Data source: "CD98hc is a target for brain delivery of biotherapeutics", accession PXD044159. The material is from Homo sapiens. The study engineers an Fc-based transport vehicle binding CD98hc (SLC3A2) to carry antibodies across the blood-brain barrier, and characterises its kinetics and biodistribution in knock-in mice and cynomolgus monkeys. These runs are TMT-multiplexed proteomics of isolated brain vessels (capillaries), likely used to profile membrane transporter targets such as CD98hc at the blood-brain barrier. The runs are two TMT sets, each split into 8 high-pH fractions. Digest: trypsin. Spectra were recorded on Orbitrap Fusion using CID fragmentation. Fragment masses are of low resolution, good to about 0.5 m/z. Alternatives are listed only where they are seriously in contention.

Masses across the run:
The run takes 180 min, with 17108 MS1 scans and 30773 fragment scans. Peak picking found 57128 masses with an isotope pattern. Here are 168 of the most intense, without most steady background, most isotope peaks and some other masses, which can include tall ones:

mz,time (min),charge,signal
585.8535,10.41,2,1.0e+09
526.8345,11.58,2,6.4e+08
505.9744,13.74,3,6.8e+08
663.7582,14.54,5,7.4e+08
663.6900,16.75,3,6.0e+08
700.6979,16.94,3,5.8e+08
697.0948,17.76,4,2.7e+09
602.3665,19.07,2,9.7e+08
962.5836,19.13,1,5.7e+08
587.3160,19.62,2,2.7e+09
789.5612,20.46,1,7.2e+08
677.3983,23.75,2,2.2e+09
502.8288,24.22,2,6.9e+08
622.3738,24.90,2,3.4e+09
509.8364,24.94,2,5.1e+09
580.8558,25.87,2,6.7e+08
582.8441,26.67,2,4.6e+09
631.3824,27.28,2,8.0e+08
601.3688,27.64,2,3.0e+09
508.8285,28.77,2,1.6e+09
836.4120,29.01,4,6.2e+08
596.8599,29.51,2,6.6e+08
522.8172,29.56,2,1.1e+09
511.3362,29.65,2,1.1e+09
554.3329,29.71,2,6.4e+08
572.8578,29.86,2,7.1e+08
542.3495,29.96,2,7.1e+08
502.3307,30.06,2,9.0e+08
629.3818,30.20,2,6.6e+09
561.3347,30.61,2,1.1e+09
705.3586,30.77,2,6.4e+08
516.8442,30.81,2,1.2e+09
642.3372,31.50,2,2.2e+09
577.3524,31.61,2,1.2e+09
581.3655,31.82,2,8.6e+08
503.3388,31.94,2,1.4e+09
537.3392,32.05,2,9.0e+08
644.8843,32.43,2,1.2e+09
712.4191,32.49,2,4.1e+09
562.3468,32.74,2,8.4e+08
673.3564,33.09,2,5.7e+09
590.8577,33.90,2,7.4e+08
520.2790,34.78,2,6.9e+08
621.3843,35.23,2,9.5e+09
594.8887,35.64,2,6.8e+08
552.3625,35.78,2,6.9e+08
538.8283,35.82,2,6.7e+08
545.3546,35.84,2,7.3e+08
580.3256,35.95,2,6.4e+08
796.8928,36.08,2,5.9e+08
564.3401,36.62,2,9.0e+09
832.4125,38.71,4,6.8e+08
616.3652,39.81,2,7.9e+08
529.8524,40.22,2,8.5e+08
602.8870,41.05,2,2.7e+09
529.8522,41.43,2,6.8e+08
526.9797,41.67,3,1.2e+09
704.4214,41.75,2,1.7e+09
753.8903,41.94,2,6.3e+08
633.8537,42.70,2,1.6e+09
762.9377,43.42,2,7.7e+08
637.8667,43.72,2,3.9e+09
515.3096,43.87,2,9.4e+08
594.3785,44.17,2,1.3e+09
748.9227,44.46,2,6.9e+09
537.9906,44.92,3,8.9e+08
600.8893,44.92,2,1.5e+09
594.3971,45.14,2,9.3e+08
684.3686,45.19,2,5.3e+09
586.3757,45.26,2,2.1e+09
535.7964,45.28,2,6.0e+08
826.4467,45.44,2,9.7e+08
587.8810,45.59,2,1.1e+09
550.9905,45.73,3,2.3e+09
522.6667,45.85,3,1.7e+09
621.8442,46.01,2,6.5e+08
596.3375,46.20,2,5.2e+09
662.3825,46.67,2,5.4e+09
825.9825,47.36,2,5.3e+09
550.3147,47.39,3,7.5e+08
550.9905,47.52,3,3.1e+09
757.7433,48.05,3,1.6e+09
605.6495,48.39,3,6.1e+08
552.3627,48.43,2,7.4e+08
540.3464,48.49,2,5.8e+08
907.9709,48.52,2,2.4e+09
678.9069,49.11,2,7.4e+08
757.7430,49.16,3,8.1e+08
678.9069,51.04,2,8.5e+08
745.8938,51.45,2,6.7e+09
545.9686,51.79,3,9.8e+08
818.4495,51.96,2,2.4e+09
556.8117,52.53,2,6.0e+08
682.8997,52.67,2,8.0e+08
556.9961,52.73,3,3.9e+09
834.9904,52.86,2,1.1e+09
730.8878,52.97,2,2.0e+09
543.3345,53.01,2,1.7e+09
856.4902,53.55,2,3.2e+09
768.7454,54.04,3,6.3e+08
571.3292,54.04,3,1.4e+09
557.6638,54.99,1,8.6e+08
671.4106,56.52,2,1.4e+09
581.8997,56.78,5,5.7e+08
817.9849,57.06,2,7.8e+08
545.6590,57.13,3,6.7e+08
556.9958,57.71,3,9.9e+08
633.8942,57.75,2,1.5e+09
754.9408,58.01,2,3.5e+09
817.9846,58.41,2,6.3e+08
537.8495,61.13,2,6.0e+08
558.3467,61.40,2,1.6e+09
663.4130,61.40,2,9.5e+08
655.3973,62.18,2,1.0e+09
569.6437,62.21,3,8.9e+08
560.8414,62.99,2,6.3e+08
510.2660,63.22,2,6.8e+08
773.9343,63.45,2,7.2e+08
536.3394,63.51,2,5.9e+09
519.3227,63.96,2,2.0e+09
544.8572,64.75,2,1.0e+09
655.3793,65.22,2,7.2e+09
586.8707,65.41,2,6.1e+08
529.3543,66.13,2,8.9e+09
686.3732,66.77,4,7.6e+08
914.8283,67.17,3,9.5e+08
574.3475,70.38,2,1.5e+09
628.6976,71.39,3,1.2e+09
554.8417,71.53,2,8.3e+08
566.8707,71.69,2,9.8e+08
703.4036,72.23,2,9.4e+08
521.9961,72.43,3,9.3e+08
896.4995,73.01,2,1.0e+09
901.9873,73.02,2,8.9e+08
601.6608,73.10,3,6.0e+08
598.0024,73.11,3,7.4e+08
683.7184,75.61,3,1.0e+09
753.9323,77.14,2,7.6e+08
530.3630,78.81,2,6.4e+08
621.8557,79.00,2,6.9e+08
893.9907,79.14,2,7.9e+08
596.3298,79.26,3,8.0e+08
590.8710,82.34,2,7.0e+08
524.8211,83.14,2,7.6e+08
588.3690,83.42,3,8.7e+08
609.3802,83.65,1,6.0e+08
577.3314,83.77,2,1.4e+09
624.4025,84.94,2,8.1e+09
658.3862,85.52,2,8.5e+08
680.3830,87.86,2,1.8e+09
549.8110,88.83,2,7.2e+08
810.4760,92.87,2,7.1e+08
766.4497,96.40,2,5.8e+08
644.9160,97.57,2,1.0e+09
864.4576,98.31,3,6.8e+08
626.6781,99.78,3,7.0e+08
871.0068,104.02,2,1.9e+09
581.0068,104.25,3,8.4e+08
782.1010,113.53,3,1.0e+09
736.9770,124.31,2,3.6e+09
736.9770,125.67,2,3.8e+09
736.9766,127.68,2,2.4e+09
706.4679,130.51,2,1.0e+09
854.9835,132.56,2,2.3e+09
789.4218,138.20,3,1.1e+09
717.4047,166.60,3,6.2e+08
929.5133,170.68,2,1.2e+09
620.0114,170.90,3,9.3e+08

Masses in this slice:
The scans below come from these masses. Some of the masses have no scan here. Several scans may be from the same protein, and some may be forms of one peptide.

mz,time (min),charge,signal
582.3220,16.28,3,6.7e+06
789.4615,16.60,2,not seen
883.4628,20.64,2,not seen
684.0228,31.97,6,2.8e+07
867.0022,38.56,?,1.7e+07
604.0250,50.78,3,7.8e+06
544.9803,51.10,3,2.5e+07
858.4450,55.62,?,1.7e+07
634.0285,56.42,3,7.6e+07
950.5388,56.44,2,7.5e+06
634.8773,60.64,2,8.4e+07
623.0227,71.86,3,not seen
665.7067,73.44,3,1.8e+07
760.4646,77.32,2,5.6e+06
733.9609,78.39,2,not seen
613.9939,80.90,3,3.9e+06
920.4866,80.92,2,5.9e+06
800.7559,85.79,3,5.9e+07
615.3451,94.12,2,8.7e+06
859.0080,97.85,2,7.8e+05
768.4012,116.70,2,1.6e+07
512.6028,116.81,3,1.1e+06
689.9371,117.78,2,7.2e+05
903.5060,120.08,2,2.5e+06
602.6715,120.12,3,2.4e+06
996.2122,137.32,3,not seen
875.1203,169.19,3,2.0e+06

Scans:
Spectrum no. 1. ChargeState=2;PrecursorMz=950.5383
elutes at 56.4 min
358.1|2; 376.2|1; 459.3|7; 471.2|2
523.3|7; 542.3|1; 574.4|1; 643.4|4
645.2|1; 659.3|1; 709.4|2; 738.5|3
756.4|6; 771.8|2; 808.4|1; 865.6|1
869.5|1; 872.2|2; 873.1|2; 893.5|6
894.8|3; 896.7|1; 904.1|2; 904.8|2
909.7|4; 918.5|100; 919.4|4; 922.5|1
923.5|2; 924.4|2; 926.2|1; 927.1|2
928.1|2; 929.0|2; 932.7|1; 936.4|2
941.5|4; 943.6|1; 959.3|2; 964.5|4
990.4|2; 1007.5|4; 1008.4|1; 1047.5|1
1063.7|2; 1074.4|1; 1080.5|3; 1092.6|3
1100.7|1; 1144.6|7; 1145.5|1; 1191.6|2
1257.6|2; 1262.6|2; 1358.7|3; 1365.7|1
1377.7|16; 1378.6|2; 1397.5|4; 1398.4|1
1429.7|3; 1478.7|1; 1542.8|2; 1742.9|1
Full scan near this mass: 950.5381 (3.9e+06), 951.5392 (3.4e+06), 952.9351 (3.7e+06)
Best candidate: [+229.1629]-QIATLHAQVADM[+15.9949]K[+229.1629], firm, 99%
Protein: Myosin-9 (MYH9, P35579)
Fragment matches: 358.1 b1, 376.2 y1, 471.2 b2, 523.3 y2, 542.3 b3, 643.4 b4, 709.4 y4, 738.5 b5-H2O, 756.4 b5, 808.4 y5, 893.5 b6, 918.5 y6-H2O, 936.4 y6, 941.5 parent-H2O²⁺, 964.5 b7, 1007.5 y7, 1008.4 y7 M+1, 1092.6 b8, 1144.6 y8, 1145.5 y8 M+1, 1191.6 b9, 1257.6 y9, 1262.6 b10, 1358.7 y10, 1377.7 b11, 1378.6 b11 M+1, 1429.7 y11, 1542.8 y12

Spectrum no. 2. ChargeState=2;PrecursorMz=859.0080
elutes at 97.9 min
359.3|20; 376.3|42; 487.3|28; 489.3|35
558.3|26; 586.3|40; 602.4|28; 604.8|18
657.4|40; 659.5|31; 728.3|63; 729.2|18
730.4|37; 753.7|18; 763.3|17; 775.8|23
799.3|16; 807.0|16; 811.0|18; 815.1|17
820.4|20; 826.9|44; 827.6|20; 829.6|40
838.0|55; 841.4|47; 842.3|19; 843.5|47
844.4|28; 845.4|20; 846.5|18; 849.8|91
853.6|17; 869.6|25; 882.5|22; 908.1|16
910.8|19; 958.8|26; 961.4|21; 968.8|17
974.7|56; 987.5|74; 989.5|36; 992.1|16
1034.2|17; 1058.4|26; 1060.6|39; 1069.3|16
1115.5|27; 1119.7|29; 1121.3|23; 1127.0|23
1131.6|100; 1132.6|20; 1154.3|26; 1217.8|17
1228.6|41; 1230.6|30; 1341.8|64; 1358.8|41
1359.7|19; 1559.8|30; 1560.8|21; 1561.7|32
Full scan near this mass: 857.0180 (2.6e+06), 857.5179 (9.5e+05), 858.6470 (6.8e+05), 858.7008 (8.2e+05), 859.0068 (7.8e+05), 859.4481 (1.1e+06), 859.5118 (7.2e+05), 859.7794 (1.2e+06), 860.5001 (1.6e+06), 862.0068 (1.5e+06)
Best candidate: [+229.1629]-EQVAAMQAGLLK[+229.1629], firm, 99%
Protein: E3 ubiquitin-protein ligase HECTD3 (HECTD3, Q5T447)
Fragment matches: 359.3 b1 or y1-NH3, 376.3 y1, 487.3 b2, 489.3 y2, 558.3 a3, 586.3 b3, 602.4 y3, 657.4 b4, 659.5 y4, 728.3 b5, 729.2 b5 M+1, 730.4 y5, 841.4 b6-H2O, 842.3 b6-H2O M+1, 849.8 parent-H2O²⁺, 987.5 b7, 989.5 y7, 1058.4 b8, 1060.6 y8, 1115.5 b9, 1131.6 y9, 1132.6 y9 M+1, 1228.6 b10, 1230.6 y10, 1341.8 b11, 1358.8 y11, 1359.7 y11 M+1

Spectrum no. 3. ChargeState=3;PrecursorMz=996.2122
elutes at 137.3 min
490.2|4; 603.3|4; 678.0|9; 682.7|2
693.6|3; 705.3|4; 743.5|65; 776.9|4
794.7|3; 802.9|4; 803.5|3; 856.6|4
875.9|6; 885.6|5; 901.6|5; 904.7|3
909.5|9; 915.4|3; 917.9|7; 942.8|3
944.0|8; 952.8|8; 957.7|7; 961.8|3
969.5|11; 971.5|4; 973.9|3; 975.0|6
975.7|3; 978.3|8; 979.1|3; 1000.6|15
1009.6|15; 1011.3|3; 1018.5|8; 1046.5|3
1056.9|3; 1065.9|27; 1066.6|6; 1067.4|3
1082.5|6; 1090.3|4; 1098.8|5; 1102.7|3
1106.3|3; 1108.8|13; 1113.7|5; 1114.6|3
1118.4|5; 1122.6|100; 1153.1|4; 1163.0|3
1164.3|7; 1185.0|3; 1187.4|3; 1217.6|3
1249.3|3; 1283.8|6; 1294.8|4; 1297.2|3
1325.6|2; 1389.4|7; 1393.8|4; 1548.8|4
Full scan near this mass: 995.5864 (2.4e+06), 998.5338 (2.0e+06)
Best candidate: [+229.1629]-ETEVSSNQLHSYVNSILIPGVGGK[+229.1629], good, 90%
Protein: Receptor-type tyrosine-protein phosphatase gamma (PTPRG, P23470)
Fragment matches: 490.2 y3, 678.0 b10²⁺, 743.5 y6, 802.9 b12²⁺, 856.6 y7, 885.6 y15²⁺, 909.5 b14²⁺, 969.5 y8, 1000.6 b16-H2O²⁺, 1009.6 b16²⁺, 1065.9 b17²⁺, 1122.6 b18²⁺, 1217.6 b9, 1249.3 b21²⁺, 1283.8 y11

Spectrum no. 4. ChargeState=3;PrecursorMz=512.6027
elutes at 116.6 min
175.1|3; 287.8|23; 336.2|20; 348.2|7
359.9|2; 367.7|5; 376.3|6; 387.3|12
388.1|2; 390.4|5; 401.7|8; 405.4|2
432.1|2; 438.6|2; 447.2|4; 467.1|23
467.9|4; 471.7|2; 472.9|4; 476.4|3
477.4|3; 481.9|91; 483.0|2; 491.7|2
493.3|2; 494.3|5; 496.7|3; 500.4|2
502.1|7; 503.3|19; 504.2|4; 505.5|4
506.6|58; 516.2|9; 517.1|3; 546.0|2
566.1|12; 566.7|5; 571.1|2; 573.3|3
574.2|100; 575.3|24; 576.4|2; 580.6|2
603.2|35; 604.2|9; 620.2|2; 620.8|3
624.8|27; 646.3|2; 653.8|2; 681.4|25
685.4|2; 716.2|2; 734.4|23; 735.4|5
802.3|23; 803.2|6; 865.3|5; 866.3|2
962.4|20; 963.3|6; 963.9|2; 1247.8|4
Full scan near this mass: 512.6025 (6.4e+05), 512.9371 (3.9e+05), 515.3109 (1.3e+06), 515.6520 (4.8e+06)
Best candidate: [+229.1629]-C[+57.0215]LAPMMSEVIR, firm, 99%
Protein: Trifunctional enzyme subunit alpha, mitochondrial (HADHA, P40939)
Fragment matches: 175.1 y1, 287.8 b3²⁺, 336.2 b4²⁺, 367.7 y6²⁺, 387.3 y3, 388.1 y3 M+1, 401.7 b5²⁺, 467.1 b6²⁺, 481.9 y8²⁺, 503.3 b2, 504.2 b2 M+1, 506.6 parent-H2O³⁺, 516.2 y4, 566.1 b8-H2O²⁺, 574.2 b3, 603.2 y5, 604.2 y5 M+1, 624.8 b9²⁺, 681.4 b10²⁺, 734.4 y6, 735.4 y6 M+1, 802.3 b5, 803.2 b5 M+1, 865.3 y7, 866.3 y7 M+1, 962.4 y8, 963.3 y8 M+1

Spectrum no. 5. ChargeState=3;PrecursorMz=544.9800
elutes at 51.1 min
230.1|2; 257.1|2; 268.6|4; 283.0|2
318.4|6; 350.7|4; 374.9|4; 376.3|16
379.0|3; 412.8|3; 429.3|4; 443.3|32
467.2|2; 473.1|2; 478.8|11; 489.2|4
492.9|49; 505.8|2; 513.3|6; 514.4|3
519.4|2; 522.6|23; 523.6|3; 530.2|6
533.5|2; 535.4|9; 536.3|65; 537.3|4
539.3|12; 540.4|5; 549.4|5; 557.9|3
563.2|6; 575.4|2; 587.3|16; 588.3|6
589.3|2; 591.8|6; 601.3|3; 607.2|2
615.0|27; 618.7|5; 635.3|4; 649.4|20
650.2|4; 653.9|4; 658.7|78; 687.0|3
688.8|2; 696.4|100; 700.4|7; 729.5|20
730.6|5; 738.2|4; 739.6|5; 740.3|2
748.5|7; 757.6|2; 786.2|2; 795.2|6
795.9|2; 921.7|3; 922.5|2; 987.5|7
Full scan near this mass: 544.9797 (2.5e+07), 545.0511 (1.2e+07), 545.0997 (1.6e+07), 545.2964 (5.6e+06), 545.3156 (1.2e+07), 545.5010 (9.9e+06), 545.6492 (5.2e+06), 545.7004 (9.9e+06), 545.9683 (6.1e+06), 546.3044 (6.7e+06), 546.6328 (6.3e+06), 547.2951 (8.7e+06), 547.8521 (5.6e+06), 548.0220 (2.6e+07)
Best candidate: [+229.1629]-GLYHGQVLC[+57.0215]K[+229.1629], firm, 99%
Protein: Trifunctional enzyme subunit alpha, mitochondrial (HADHA, P40939)
Fragment matches: 376.3 y1, 443.3 b6²⁺, 492.9 b7²⁺, 535.4 a3, 536.3 y2, 537.3 y2 M+1, 539.3 parent-H2O³⁺, 549.4 b8²⁺, 563.2 b3, 649.4 y3, 650.2 y3 M+1, 700.4 b4, 748.5 y4

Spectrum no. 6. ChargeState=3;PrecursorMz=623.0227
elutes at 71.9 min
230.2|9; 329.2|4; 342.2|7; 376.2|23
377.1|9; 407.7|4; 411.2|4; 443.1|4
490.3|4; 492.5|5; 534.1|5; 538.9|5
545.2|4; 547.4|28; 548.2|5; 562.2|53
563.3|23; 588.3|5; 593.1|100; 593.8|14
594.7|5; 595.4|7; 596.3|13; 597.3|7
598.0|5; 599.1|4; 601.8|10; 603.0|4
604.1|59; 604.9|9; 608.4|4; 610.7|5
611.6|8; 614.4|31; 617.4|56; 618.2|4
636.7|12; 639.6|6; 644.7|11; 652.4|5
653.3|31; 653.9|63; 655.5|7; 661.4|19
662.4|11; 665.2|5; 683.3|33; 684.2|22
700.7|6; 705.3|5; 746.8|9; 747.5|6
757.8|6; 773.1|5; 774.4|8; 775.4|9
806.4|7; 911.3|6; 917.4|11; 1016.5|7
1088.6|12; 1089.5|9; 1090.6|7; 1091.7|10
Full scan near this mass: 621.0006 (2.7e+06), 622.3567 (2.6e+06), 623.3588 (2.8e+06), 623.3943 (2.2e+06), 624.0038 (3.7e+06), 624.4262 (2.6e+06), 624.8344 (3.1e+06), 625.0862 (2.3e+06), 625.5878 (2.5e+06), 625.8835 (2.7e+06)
Best candidate: [+229.1629]-GATHSPPTDLVWK[+229.1629], firm, 99%
Protein: Prelamin-A/C (LMNA, P02545)
Fragment matches: 230.2 b3²⁺, 342.2 b5²⁺, 376.2 y1, 377.1 y1 M+1, 545.2 y2-NH3, 547.4 b9²⁺, 562.2 y2, 563.3 y2 M+1, 593.1 y8²⁺, 596.3 b4, 597.3 b4 M+1, 604.1 b10²⁺, 636.7 y9²⁺, 653.3 b11²⁺, 661.4 y3, 662.4 y3 M+1, 665.2 b5-H2O, 683.3 b5, 746.8 b12²⁺ or y11-NH3²⁺, 774.4 y4

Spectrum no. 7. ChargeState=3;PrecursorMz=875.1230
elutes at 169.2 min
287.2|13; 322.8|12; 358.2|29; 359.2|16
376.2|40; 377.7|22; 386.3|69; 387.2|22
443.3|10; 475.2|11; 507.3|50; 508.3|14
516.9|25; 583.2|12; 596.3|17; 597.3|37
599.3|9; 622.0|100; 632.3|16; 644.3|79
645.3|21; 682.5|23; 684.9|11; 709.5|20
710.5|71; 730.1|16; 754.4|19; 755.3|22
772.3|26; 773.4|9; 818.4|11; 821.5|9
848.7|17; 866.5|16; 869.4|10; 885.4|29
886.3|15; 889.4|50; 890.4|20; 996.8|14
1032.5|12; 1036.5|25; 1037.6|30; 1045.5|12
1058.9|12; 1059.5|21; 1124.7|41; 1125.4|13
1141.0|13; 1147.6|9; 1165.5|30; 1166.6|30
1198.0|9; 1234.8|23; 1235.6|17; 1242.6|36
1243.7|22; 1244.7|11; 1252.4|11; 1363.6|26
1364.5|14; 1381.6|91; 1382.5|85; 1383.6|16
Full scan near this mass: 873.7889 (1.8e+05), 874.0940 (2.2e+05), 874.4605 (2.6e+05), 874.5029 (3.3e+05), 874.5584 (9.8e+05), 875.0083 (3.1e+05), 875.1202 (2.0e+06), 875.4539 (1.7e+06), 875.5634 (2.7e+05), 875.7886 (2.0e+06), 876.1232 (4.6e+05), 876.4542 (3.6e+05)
Best candidate: [+229.1629]-IC[+57.0215]EWAFESEPLFLQHMK[+229.1629], firm, 99%
Protein: Pogo transposable element with ZNF domain (POGZ, Q7Z3K3)
Fragment matches: 322.8 y3²⁺, 358.2 y1-H2O, 376.2 y1, 443.3 y5²⁺, 475.2 a2, 507.3 y2, 508.3 y2 M+1, 516.9 y6²⁺, 622.0 y8²⁺, 632.3 b3, 644.3 y3, 645.3 y3 M+1, 682.5 b9-H2O²⁺, 730.1 y10²⁺, 772.3 y4, 773.4 y4 M+1, 818.4 b4, 885.4 y5, 886.3 y5 M+1, 889.4 b5, 890.4 b5 M+1, 996.8 y14²⁺, 1032.5 y6, 1036.5 b6, 1058.9 b15²⁺, 1124.7 b16²⁺, 1141.0 y16²⁺, 1165.5 b7, 1242.6 y8, 1243.7 y8 M+1, 1252.4 b8, 1363.6 b9-H2O, 1364.5 b9-H2O M+1, 1381.6 b9, 1382.5 b9 M+1

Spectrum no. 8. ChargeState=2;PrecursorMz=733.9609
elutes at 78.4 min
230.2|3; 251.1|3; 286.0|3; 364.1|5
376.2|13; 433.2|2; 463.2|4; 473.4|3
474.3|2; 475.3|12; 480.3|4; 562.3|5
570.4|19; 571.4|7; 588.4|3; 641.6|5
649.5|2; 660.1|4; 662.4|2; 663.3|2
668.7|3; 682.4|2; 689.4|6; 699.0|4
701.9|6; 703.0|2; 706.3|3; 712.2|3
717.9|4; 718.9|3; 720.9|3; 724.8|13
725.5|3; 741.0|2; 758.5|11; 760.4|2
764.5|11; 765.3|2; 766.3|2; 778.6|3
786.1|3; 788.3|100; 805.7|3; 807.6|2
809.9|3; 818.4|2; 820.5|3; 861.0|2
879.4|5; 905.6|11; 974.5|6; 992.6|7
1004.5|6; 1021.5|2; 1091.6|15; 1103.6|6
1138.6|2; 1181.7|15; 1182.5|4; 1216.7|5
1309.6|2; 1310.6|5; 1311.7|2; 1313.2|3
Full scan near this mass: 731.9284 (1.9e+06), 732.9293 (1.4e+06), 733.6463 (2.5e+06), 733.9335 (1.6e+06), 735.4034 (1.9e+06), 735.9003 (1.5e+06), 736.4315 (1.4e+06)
Best candidate: LHIVVSETLVK[+229.1629], firm, 99%
Protein: Collagen alpha-1(XIV) chain (COL14A1, Q05707)
Fragment matches: 251.1 b2, 364.1 b3, 376.2 y1, 463.2 b4, 475.3 y2, 562.3 b5, 570.4 y3-H2O, 588.4 y3, 649.5 b6, 689.4 y4, 724.8 parent-H2O²⁺, 760.4 b7-H2O, 818.4 y5, 879.4 b8, 905.6 y6, 974.5 b9-H2O, 992.6 b9, 1004.5 y7, 1091.6 b10, 1103.6 y8, 1216.7 y9

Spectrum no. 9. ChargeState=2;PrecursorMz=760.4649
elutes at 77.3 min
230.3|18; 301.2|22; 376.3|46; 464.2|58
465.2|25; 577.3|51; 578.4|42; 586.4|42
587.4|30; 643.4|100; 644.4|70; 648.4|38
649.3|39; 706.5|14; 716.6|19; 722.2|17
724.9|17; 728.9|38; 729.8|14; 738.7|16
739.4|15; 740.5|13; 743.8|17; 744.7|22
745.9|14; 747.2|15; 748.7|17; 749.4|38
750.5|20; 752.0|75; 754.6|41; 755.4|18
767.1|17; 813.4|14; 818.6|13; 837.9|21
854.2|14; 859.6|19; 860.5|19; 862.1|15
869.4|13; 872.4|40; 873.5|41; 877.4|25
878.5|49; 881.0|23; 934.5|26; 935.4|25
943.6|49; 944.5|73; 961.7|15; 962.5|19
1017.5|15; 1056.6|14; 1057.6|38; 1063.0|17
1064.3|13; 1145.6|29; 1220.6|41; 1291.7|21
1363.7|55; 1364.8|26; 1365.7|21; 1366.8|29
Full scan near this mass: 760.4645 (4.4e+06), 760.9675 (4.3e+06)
Best candidate: [+229.1629]-AYIATQGPLK[+229.1629], firm, 99%
Protein: Receptor-type tyrosine-protein phosphatase gamma (PTPRG, P23470)
Fragment matches: 301.2 b1, 376.3 y1, 464.2 b2, 465.2 b2 M+1, 577.3 b3, 586.4 y3, 643.4 y4, 648.4 b4, 749.4 b5, 750.5 b5 M+1, 860.5 b6-NH3, 872.4 y6, 877.4 b6, 934.5 b7, 943.6 y7, 1056.6 y8

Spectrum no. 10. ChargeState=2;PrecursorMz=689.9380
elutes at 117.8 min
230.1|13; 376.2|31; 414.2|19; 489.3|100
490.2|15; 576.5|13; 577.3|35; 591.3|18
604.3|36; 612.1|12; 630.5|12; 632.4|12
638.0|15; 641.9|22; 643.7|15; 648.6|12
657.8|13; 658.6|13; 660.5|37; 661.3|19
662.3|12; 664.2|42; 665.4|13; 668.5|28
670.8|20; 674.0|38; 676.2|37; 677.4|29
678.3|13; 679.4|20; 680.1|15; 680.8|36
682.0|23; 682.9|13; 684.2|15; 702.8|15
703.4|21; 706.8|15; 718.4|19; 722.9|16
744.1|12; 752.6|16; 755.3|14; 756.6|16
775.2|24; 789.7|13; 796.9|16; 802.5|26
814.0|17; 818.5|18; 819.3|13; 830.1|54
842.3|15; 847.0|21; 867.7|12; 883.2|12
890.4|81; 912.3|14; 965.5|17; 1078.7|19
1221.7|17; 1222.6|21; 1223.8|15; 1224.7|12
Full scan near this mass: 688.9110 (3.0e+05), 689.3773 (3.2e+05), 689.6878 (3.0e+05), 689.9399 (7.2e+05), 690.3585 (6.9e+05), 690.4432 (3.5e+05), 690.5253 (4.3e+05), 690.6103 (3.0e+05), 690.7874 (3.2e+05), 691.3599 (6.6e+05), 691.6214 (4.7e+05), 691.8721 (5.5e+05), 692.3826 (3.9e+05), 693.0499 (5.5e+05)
Best candidate: [+229.1629]-ALYVVDLK[+229.1629], firm, 99%
Protein: UDP-glucose:glycoprotein glucosyltransferase 1 (UGGT1, Q9NYU2) (or a close relative)
Fragment matches: 376.2 y1, 414.2 b2, 489.3 y2, 490.2 y2 M+1, 577.3 b3, 604.3 y3, 676.2 b4, 680.8 parent-H2O²⁺, 703.4 y4, 802.5 y5, 890.4 b6, 965.5 y6, 1078.7 y7

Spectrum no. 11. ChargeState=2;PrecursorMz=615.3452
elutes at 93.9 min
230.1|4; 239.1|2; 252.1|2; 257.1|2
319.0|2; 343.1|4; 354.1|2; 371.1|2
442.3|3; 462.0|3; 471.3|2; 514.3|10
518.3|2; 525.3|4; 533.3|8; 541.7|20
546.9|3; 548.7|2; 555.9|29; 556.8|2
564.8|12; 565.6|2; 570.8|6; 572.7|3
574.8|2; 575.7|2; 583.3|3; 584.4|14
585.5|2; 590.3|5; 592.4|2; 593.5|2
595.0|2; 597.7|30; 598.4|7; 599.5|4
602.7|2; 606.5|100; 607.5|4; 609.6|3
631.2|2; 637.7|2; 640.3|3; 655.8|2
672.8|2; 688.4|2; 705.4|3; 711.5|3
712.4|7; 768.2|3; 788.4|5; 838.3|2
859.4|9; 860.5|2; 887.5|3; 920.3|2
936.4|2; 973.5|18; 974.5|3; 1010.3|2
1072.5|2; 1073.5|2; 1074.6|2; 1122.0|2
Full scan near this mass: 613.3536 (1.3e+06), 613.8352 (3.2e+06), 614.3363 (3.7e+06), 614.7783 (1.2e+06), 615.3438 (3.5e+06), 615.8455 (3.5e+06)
Best candidate: [+229.1629]-LQQLFNHT, firm, 99%
Protein: Myosin-9 (MYH9, P35579) (or a close relative)
Fragment matches: 257.1 y2, 343.1 b1, 471.3 b2, 555.9 b7²⁺, 606.5 parent-H2O²⁺, 712.4 b4, 859.4 b5, 860.5 b5 M+1, 887.5 y7, 973.5 b6, 974.5 b6 M+1

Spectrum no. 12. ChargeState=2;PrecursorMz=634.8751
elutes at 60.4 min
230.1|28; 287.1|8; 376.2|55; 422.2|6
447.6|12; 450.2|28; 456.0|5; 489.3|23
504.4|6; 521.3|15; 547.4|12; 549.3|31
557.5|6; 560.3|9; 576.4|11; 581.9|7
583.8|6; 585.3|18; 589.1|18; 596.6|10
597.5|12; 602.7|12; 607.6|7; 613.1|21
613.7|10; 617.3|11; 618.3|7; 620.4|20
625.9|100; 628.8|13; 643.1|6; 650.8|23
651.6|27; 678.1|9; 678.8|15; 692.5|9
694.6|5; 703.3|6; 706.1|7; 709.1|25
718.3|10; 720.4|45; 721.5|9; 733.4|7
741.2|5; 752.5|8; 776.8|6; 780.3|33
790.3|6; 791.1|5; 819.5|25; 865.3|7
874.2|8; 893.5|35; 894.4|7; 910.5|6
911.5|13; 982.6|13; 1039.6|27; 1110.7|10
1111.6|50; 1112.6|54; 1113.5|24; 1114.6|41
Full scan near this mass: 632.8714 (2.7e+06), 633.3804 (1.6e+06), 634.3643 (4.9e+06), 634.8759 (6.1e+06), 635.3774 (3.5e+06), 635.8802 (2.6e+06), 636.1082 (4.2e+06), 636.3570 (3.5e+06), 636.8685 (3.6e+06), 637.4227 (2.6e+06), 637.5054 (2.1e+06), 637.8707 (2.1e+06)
Best candidate: [+229.1629]-GYVC[+57.0215]AIK[+229.1629], firm, 99%
Protein: Schlafen family member 5 (SLFN5, Q08AF3)
Fragment matches: 287.1 b1, 376.2 y1, 422.2 a2, 450.2 b2, 489.3 y2, 521.3 a3, 549.3 b3, 560.3 y3, 625.9 parent-H2O²⁺, 703.3 y4-NH3, 720.4 y4, 721.5 y4 M+1, 780.3 b5, 819.5 y5, 893.5 b6, 894.4 b6 M+1, 982.6 y6

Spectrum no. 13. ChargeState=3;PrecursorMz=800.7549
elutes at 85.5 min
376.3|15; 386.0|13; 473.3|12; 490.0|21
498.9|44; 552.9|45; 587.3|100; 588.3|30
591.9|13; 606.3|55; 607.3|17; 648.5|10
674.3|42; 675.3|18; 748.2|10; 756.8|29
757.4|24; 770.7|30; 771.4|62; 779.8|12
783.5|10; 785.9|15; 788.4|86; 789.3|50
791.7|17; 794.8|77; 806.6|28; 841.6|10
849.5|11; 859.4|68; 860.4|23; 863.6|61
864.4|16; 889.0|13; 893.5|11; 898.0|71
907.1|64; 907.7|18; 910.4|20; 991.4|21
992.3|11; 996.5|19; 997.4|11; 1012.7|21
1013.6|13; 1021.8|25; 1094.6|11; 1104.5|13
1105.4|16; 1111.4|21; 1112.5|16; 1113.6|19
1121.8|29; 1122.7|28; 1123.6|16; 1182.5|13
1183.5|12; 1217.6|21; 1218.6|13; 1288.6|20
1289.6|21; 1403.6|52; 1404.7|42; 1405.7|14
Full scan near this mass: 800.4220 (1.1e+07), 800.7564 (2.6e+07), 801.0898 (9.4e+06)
Best candidate: [+229.1629]-QFTPC[+57.0215]QLLADHANSPNK[+229.1629] via the M+1 peak, fair, 80%; or [+229.1629]-QFTPC[+57.0215]Q[+0.9840]LLADHANSPNK[+229.1629], speculative, 5%
Protein: Trifunctional enzyme subunit alpha, mitochondrial (HADHA, P40939)
Fragment matches for the first candidate: 376.3 y1, 473.3 y2-NH3, 498.9 y7²⁺, 552.9 b7²⁺, 587.3 y3, 588.3 y3 M+1, 591.9 y9²⁺, 606.3 b3, 607.3 b3 M+1, 648.5 y10²⁺, 674.3 y4, 675.3 y4 M+1, 770.7 b11²⁺, 788.4 y5, 789.3 y5 M+1, 806.6 b12²⁺, 859.4 y6, 860.4 y6 M+1, 863.6 b13²⁺, 907.1 b14²⁺, 991.4 b6, 992.3 b6 M+1, 996.5 y7, 997.4 y7 M+1, 1012.7 b16²⁺ or y16-H2O²⁺, 1021.8 y16²⁺, 1104.5 b7, 1111.4 y8, 1112.5 y8 M+1, 1182.5 y9, 1183.5 y9 M+1, 1217.6 b8, 1218.6 b8 M+1, 1288.6 b9, 1403.6 b10, 1404.7 b10 M+1

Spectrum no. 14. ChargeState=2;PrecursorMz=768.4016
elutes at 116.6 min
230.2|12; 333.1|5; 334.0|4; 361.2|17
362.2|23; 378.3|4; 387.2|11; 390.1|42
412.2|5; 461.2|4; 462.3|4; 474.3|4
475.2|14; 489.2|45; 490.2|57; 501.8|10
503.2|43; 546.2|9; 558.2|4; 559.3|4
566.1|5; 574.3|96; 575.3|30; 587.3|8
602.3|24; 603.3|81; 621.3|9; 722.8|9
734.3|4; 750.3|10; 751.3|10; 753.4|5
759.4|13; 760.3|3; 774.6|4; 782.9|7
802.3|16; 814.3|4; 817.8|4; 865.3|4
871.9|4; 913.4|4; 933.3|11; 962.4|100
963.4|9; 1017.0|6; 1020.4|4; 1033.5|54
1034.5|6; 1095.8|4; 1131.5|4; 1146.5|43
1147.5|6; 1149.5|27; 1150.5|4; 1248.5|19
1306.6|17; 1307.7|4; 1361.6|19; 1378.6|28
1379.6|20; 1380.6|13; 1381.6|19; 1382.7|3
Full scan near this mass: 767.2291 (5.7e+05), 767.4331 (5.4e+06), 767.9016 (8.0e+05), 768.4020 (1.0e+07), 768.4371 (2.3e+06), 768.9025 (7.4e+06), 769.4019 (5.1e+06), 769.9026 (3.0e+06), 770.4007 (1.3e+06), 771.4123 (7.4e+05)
The same neutral mass as scan 4, at another charge and at about the same time. The peaks in common include scan 4's b2, b3, b5, y3, y5, y6, y7 and y8.
Best candidate: [+229.1629]-C[+57.0215]LAPMMSEVIR, firm, 99%
Protein: Trifunctional enzyme subunit alpha, mitochondrial (HADHA, P40939)
Fragment matches: 362.2 a1, 387.2 y3, 390.1 b1, 475.2 a2, 503.2 b2, 546.2 a3, 574.3 b3, 575.3 b3 M+1, 603.3 y5, 734.3 y6, 759.4 parent-H2O²⁺, 802.3 b5, 865.3 y7, 933.3 b6, 962.4 y8, 963.4 y8 M+1, 1020.4 b7, 1033.5 y9, 1034.5 y9 M+1, 1131.5 b8-H2O, 1146.5 y10, 1147.5 y10 M+1, 1149.5 b8, 1150.5 b8 M+1, 1248.5 b9, 1361.6 b10

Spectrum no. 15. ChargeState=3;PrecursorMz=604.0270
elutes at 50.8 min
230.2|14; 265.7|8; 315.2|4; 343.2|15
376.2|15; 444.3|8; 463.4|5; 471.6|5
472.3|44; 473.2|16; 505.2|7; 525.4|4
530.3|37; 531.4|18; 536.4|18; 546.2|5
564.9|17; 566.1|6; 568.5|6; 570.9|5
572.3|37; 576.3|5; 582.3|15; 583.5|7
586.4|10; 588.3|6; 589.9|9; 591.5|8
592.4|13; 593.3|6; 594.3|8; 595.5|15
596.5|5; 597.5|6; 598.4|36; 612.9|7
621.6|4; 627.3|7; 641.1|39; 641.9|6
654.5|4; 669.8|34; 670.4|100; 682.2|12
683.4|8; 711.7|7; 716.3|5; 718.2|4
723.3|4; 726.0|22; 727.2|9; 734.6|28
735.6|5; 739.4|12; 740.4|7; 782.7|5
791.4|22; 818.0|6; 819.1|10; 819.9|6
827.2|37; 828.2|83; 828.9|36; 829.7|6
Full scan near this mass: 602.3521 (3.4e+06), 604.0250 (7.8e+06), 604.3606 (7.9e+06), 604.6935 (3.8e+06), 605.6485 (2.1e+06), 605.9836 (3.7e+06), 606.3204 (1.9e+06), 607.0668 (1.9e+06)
Best candidate: [+229.1629]-LEPLGPGSSGRPGK[+229.1629], firm, 99%
Protein: Protein bassoon (BSN, Q9UPA5)
Fragment matches: 315.2 a1, 343.2 b1, 376.2 y1, 444.3 a2, 472.3 b2, 473.2 b2 M+1, 530.3 y3, 531.4 y3 M+1, 536.4 y9²⁺, 564.9 y10²⁺, 598.4 parent-H2O³⁺, 641.1 b11²⁺, 669.8 y12²⁺, 734.6 y13²⁺, 739.4 b5, 740.4 b5 M+1

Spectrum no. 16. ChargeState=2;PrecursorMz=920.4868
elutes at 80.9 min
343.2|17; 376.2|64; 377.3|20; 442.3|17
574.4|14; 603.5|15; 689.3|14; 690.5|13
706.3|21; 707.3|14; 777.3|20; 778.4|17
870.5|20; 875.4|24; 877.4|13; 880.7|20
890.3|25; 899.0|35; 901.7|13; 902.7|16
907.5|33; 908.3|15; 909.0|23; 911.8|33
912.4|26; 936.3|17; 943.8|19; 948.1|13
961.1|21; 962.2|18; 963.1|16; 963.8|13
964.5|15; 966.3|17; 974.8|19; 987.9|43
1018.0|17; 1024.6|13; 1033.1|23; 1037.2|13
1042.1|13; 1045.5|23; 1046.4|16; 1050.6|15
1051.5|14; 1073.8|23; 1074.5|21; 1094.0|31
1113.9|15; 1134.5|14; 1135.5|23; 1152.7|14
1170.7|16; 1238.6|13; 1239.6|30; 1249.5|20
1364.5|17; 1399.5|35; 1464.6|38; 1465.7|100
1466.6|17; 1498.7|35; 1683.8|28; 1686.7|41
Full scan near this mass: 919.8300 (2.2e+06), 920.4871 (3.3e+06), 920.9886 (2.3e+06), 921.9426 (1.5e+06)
Best candidate: [+229.1629]-IVC[+57.0215]STSWANTDK[+229.1629], firm, 99%
Protein: Collagen alpha-1(XIV) chain (COL14A1, Q05707)
Fragment matches: 343.2 b1, 376.2 y1, 377.3 y1 M+1, 442.3 b2, 574.4 a3 or y3-H2O, 689.3 b4, 706.3 y4, 777.3 y5, 877.4 b6, 911.8 parent-H2O²⁺, 1045.5 b7-H2O, 1046.4 b7-H2O M+1, 1050.6 y7, 1134.5 b8, 1238.6 y9, 1464.6 b11

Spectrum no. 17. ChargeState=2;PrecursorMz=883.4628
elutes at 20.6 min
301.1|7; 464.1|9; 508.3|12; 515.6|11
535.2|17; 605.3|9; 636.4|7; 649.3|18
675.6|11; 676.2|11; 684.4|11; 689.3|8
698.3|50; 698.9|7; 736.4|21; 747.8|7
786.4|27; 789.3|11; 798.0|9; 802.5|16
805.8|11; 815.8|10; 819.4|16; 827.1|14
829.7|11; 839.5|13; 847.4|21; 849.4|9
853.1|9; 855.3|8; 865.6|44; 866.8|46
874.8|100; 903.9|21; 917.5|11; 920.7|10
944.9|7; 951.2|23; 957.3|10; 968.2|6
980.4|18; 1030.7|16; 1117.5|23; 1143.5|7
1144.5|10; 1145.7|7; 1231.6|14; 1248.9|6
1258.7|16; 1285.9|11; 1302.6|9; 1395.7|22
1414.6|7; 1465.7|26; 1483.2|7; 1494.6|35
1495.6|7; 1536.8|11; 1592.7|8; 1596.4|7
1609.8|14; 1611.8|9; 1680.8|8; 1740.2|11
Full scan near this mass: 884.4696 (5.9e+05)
Best candidate: [+229.1629]-AYANHMINNHVPR, firm, 99%
Protein: Pogo transposable element with ZNF domain (POGZ, Q7Z3K3)
Fragment matches: 301.1 b1, 464.1 b2, 508.3 y4, 535.2 b3, 605.3 y5-NH3, 649.3 b4, 698.3 b10²⁺, 736.4 y6, 747.8 b11²⁺, 786.4 b5, 849.4 y7, 874.8 parent-H2O²⁺, 917.5 b6, 980.4 y8, 1030.7 b7, 1117.5 y9, 1144.5 b8, 1145.7 b8 M+1, 1231.6 y10, 1258.7 b9, 1302.6 y11, 1395.7 b10, 1465.7 y12, 1494.6 b11, 1495.6 b11 M+1

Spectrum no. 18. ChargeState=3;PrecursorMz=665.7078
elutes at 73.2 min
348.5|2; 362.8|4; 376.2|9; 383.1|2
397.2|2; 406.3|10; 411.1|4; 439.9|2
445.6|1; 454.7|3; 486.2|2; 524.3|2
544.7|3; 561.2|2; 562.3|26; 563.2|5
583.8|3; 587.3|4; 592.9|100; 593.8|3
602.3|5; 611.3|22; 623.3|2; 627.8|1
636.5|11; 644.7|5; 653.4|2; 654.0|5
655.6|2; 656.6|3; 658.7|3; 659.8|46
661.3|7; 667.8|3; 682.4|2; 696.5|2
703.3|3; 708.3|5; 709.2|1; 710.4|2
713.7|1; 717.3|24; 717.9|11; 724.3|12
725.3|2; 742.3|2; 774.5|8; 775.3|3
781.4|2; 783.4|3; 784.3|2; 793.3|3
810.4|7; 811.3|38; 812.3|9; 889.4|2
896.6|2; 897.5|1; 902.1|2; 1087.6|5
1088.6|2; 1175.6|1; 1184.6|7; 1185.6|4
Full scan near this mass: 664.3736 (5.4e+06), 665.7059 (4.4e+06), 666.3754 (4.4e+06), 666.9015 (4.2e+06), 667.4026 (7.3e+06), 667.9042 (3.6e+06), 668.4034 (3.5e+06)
Against scan 6, this peptide measures about 128.06 Da heavier. The peaks in common include scan 6's y1, y2, y3, y4, y8²⁺ and y9²⁺. Shifted by that mass, divided by the ion's charge: that scan's b4 to 724.3 (b6 here), b5 to 811.3 (b7 here), b5²⁺ to 406.3 (b7²⁺ here), b9²⁺ to 611.3 (b11²⁺ here), b10²⁺ to 667.8 (b12²⁺ here).
Best candidate: [+229.1629]-GAGATHSPPTDLVWK[+229.1629], firm, 99%
Protein: Prelamin-A/C (LMNA, P02545)
Fragment matches: 362.8 b6²⁺, 376.2 y1, 406.3 b7²⁺, 454.7 b8²⁺, 562.3 y2, 563.2 y2 M+1, 587.3 b5, 592.9 y8²⁺, 611.3 b11²⁺, 636.5 y9²⁺, 659.8 parent-H2O³⁺, 661.3 y3, 667.8 b12²⁺, 708.3 b13-H2O²⁺, 717.3 b13²⁺, 724.3 b6, 725.3 b6 M+1, 774.5 y4, 775.3 y4 M+1, 811.3 b7, 812.3 b7 M+1, 1087.6 y7, 1184.6 y8, 1185.6 y8 M+1

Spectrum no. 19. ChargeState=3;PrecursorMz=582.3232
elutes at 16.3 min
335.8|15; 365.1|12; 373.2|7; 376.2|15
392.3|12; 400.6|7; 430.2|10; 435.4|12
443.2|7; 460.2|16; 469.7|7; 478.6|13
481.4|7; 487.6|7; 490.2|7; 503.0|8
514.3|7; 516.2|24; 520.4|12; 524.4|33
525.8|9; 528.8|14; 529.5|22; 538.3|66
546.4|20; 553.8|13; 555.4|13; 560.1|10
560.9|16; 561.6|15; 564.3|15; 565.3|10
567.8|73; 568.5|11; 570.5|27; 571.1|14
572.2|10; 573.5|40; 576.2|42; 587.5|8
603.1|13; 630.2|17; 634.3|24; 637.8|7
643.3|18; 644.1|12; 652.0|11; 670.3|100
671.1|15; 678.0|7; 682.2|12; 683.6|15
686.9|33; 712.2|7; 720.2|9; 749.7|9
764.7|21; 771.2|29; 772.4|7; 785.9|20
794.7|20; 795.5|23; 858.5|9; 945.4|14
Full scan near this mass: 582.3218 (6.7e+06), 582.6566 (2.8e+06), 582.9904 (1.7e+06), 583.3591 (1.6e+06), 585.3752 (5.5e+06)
Best candidate: [+229.1629]-RSGAQASSTPLSPTR, firm, 99%
Protein: Prelamin-A/C (LMNA, P02545)
Fragment matches: 373.2 y3, 400.6 b6²⁺, 443.2 y4-NH3, 460.2 y4, 487.6 b8²⁺, 538.3 b9²⁺, 576.2 parent-H2O³⁺, 643.3 b11²⁺, 670.3 y6, 671.1 y6 M+1, 678.0 b12-H2O²⁺, 686.9 b12²⁺, 712.2 b5-NH3, 785.9 b14²⁺, 858.5 y8, 945.4 y9

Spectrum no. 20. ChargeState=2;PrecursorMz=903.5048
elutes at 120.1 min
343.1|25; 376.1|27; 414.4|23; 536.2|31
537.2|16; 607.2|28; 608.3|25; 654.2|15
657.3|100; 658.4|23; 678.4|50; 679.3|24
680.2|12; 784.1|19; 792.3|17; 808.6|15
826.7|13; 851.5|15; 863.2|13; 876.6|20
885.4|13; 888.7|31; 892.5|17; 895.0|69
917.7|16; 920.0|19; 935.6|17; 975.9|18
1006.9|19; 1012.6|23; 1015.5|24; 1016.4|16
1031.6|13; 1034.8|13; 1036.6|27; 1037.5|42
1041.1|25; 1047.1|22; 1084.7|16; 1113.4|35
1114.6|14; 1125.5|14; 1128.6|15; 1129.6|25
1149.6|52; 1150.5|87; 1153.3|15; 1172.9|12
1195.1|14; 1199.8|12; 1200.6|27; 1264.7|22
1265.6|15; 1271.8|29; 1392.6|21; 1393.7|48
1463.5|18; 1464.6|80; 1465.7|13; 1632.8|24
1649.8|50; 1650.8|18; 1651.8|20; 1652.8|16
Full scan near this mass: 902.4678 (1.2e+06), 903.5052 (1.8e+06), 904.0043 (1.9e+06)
Best candidate: [+229.1629]-IAGADINMLAAC[+57.0215]K[+229.1629], firm, 99%
Protein: Trifunctional enzyme subunit alpha, mitochondrial (HADHA, P40939)
Fragment matches: 343.1 b1, 376.1 y1, 414.4 b2, 536.2 y2, 607.2 y3, 657.3 b5, 658.4 b5 M+1, 678.4 y4, 679.3 y4 M+1, 1015.5 b8, 1016.4 b8 M+1, 1036.6 y7, 1128.6 b9, 1149.6 y8, 1264.7 y9, 1265.6 y9 M+1, 1392.6 y11

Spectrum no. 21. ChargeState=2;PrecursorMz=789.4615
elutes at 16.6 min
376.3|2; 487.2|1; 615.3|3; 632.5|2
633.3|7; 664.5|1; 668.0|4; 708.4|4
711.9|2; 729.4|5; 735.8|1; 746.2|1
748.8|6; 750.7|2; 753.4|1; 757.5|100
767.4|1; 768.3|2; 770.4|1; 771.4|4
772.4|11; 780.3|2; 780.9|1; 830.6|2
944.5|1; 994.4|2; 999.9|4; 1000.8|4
Best candidate: [+229.1629]-RQQQLTAM[+15.9949]K[+229.1629], good, 90%
Protein: Myosin-9 (MYH9, P35579) (or a close relative)
Fragment matches: none made

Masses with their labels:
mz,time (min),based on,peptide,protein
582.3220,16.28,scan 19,[+229.1629]-RSGAQASSTPLSPTR,LMNA
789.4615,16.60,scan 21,[+229.1629]-RQQQLTAM[+15.9949]K[+229.1629],MYH9 (or a close relative)
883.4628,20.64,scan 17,[+229.1629]-AYANHMINNHVPR,POGZ
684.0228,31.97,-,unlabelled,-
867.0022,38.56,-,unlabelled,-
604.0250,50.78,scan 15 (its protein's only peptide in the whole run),[+229.1629]-LEPLGPGSSGRPGK[+229.1629],BSN (rests on one peptide)
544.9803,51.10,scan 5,[+229.1629]-GLYHGQVLC[+57.0215]K[+229.1629],HADHA
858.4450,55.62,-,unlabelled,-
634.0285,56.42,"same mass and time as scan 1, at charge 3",[+229.1629]-QIATLHAQVADM[+15.9949]K[+229.1629],MYH9
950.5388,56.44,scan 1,[+229.1629]-QIATLHAQVADM[+15.9949]K[+229.1629],MYH9
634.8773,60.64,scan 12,[+229.1629]-GYVC[+57.0215]AIK[+229.1629],SLFN5
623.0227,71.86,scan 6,[+229.1629]-GATHSPPTDLVWK[+229.1629],LMNA
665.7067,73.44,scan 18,[+229.1629]-GAGATHSPPTDLVWK[+229.1629],LMNA
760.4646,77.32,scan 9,[+229.1629]-AYIATQGPLK[+229.1629],PTPRG
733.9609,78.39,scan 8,LHIVVSETLVK[+229.1629],COL14A1
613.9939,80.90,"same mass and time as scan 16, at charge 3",[+229.1629]-IVC[+57.0215]STSWANTDK[+229.1629],COL14A1
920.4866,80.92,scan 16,[+229.1629]-IVC[+57.0215]STSWANTDK[+229.1629],COL14A1
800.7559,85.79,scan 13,[+229.1629]-QFTPC[+57.0215]QLLADHANSPNK[+229.1629] via the M+1 peak (modification uncertain),HADHA
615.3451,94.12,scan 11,[+229.1629]-LQQLFNHT,MYH9 (or a close relative)
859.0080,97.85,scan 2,[+229.1629]-EQVAAMQAGLLK[+229.1629],HECTD3
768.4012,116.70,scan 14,[+229.1629]-C[+57.0215]LAPMMSEVIR,HADHA
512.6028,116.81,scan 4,[+229.1629]-C[+57.0215]LAPMMSEVIR,HADHA
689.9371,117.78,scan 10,[+229.1629]-ALYVVDLK[+229.1629],UGGT1 (or a close relative)
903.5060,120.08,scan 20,[+229.1629]-IAGADINMLAAC[+57.0215]K[+229.1629],HADHA
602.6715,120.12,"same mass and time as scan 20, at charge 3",[+229.1629]-IAGADINMLAAC[+57.0215]K[+229.1629],HADHA
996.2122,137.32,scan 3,[+229.1629]-ETEVSSNQLHSYVNSILIPGVGGK[+229.1629],PTPRG
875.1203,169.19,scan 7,[+229.1629]-IC[+57.0215]EWAFESEPLFLQHMK[+229.1629],POGZ

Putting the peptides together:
- Scans 1, 11 and 21: 3 peptides of Myosin-9 (MYH9, P35579). These scans cover residues 476-483, 802-810 and 1358-1370 of its 1960 residues. 2 of the peptides could also come from a close relative.
- Scans 3 and 9: 2 peptides of Receptor-type tyrosine-protein phosphatase gamma (PTPRG, P23470). These scans cover residues 920-929 and 1124-1147 of its 1445 residues.
- Scans 4, 5, 13, 14 and 20: 4 peptides of Trifunctional enzyme subunit alpha, mitochondrial (HADHA, P40939). These scans cover residues 99-111, 341-350, 550-560 and 743-759 of its 763 residues.
- Scans 6, 18 and 19: 3 peptides of Prelamin-A/C (LMNA, P02545). These scans cover residues 11-25 and 501-515 of its 664 residues.
- Scans 7 and 17: 2 peptides of Pogo transposable element with ZNF domain (POGZ, Q7Z3K3). These scans cover residues 564-580 and 785-797 of its 1410 residues.
- Scans 8 and 16: 2 peptides of Collagen alpha-1(XIV) chain (COL14A1, Q05707). These scans cover residues 1360-1370 and 1420-1431 of its 1796 residues.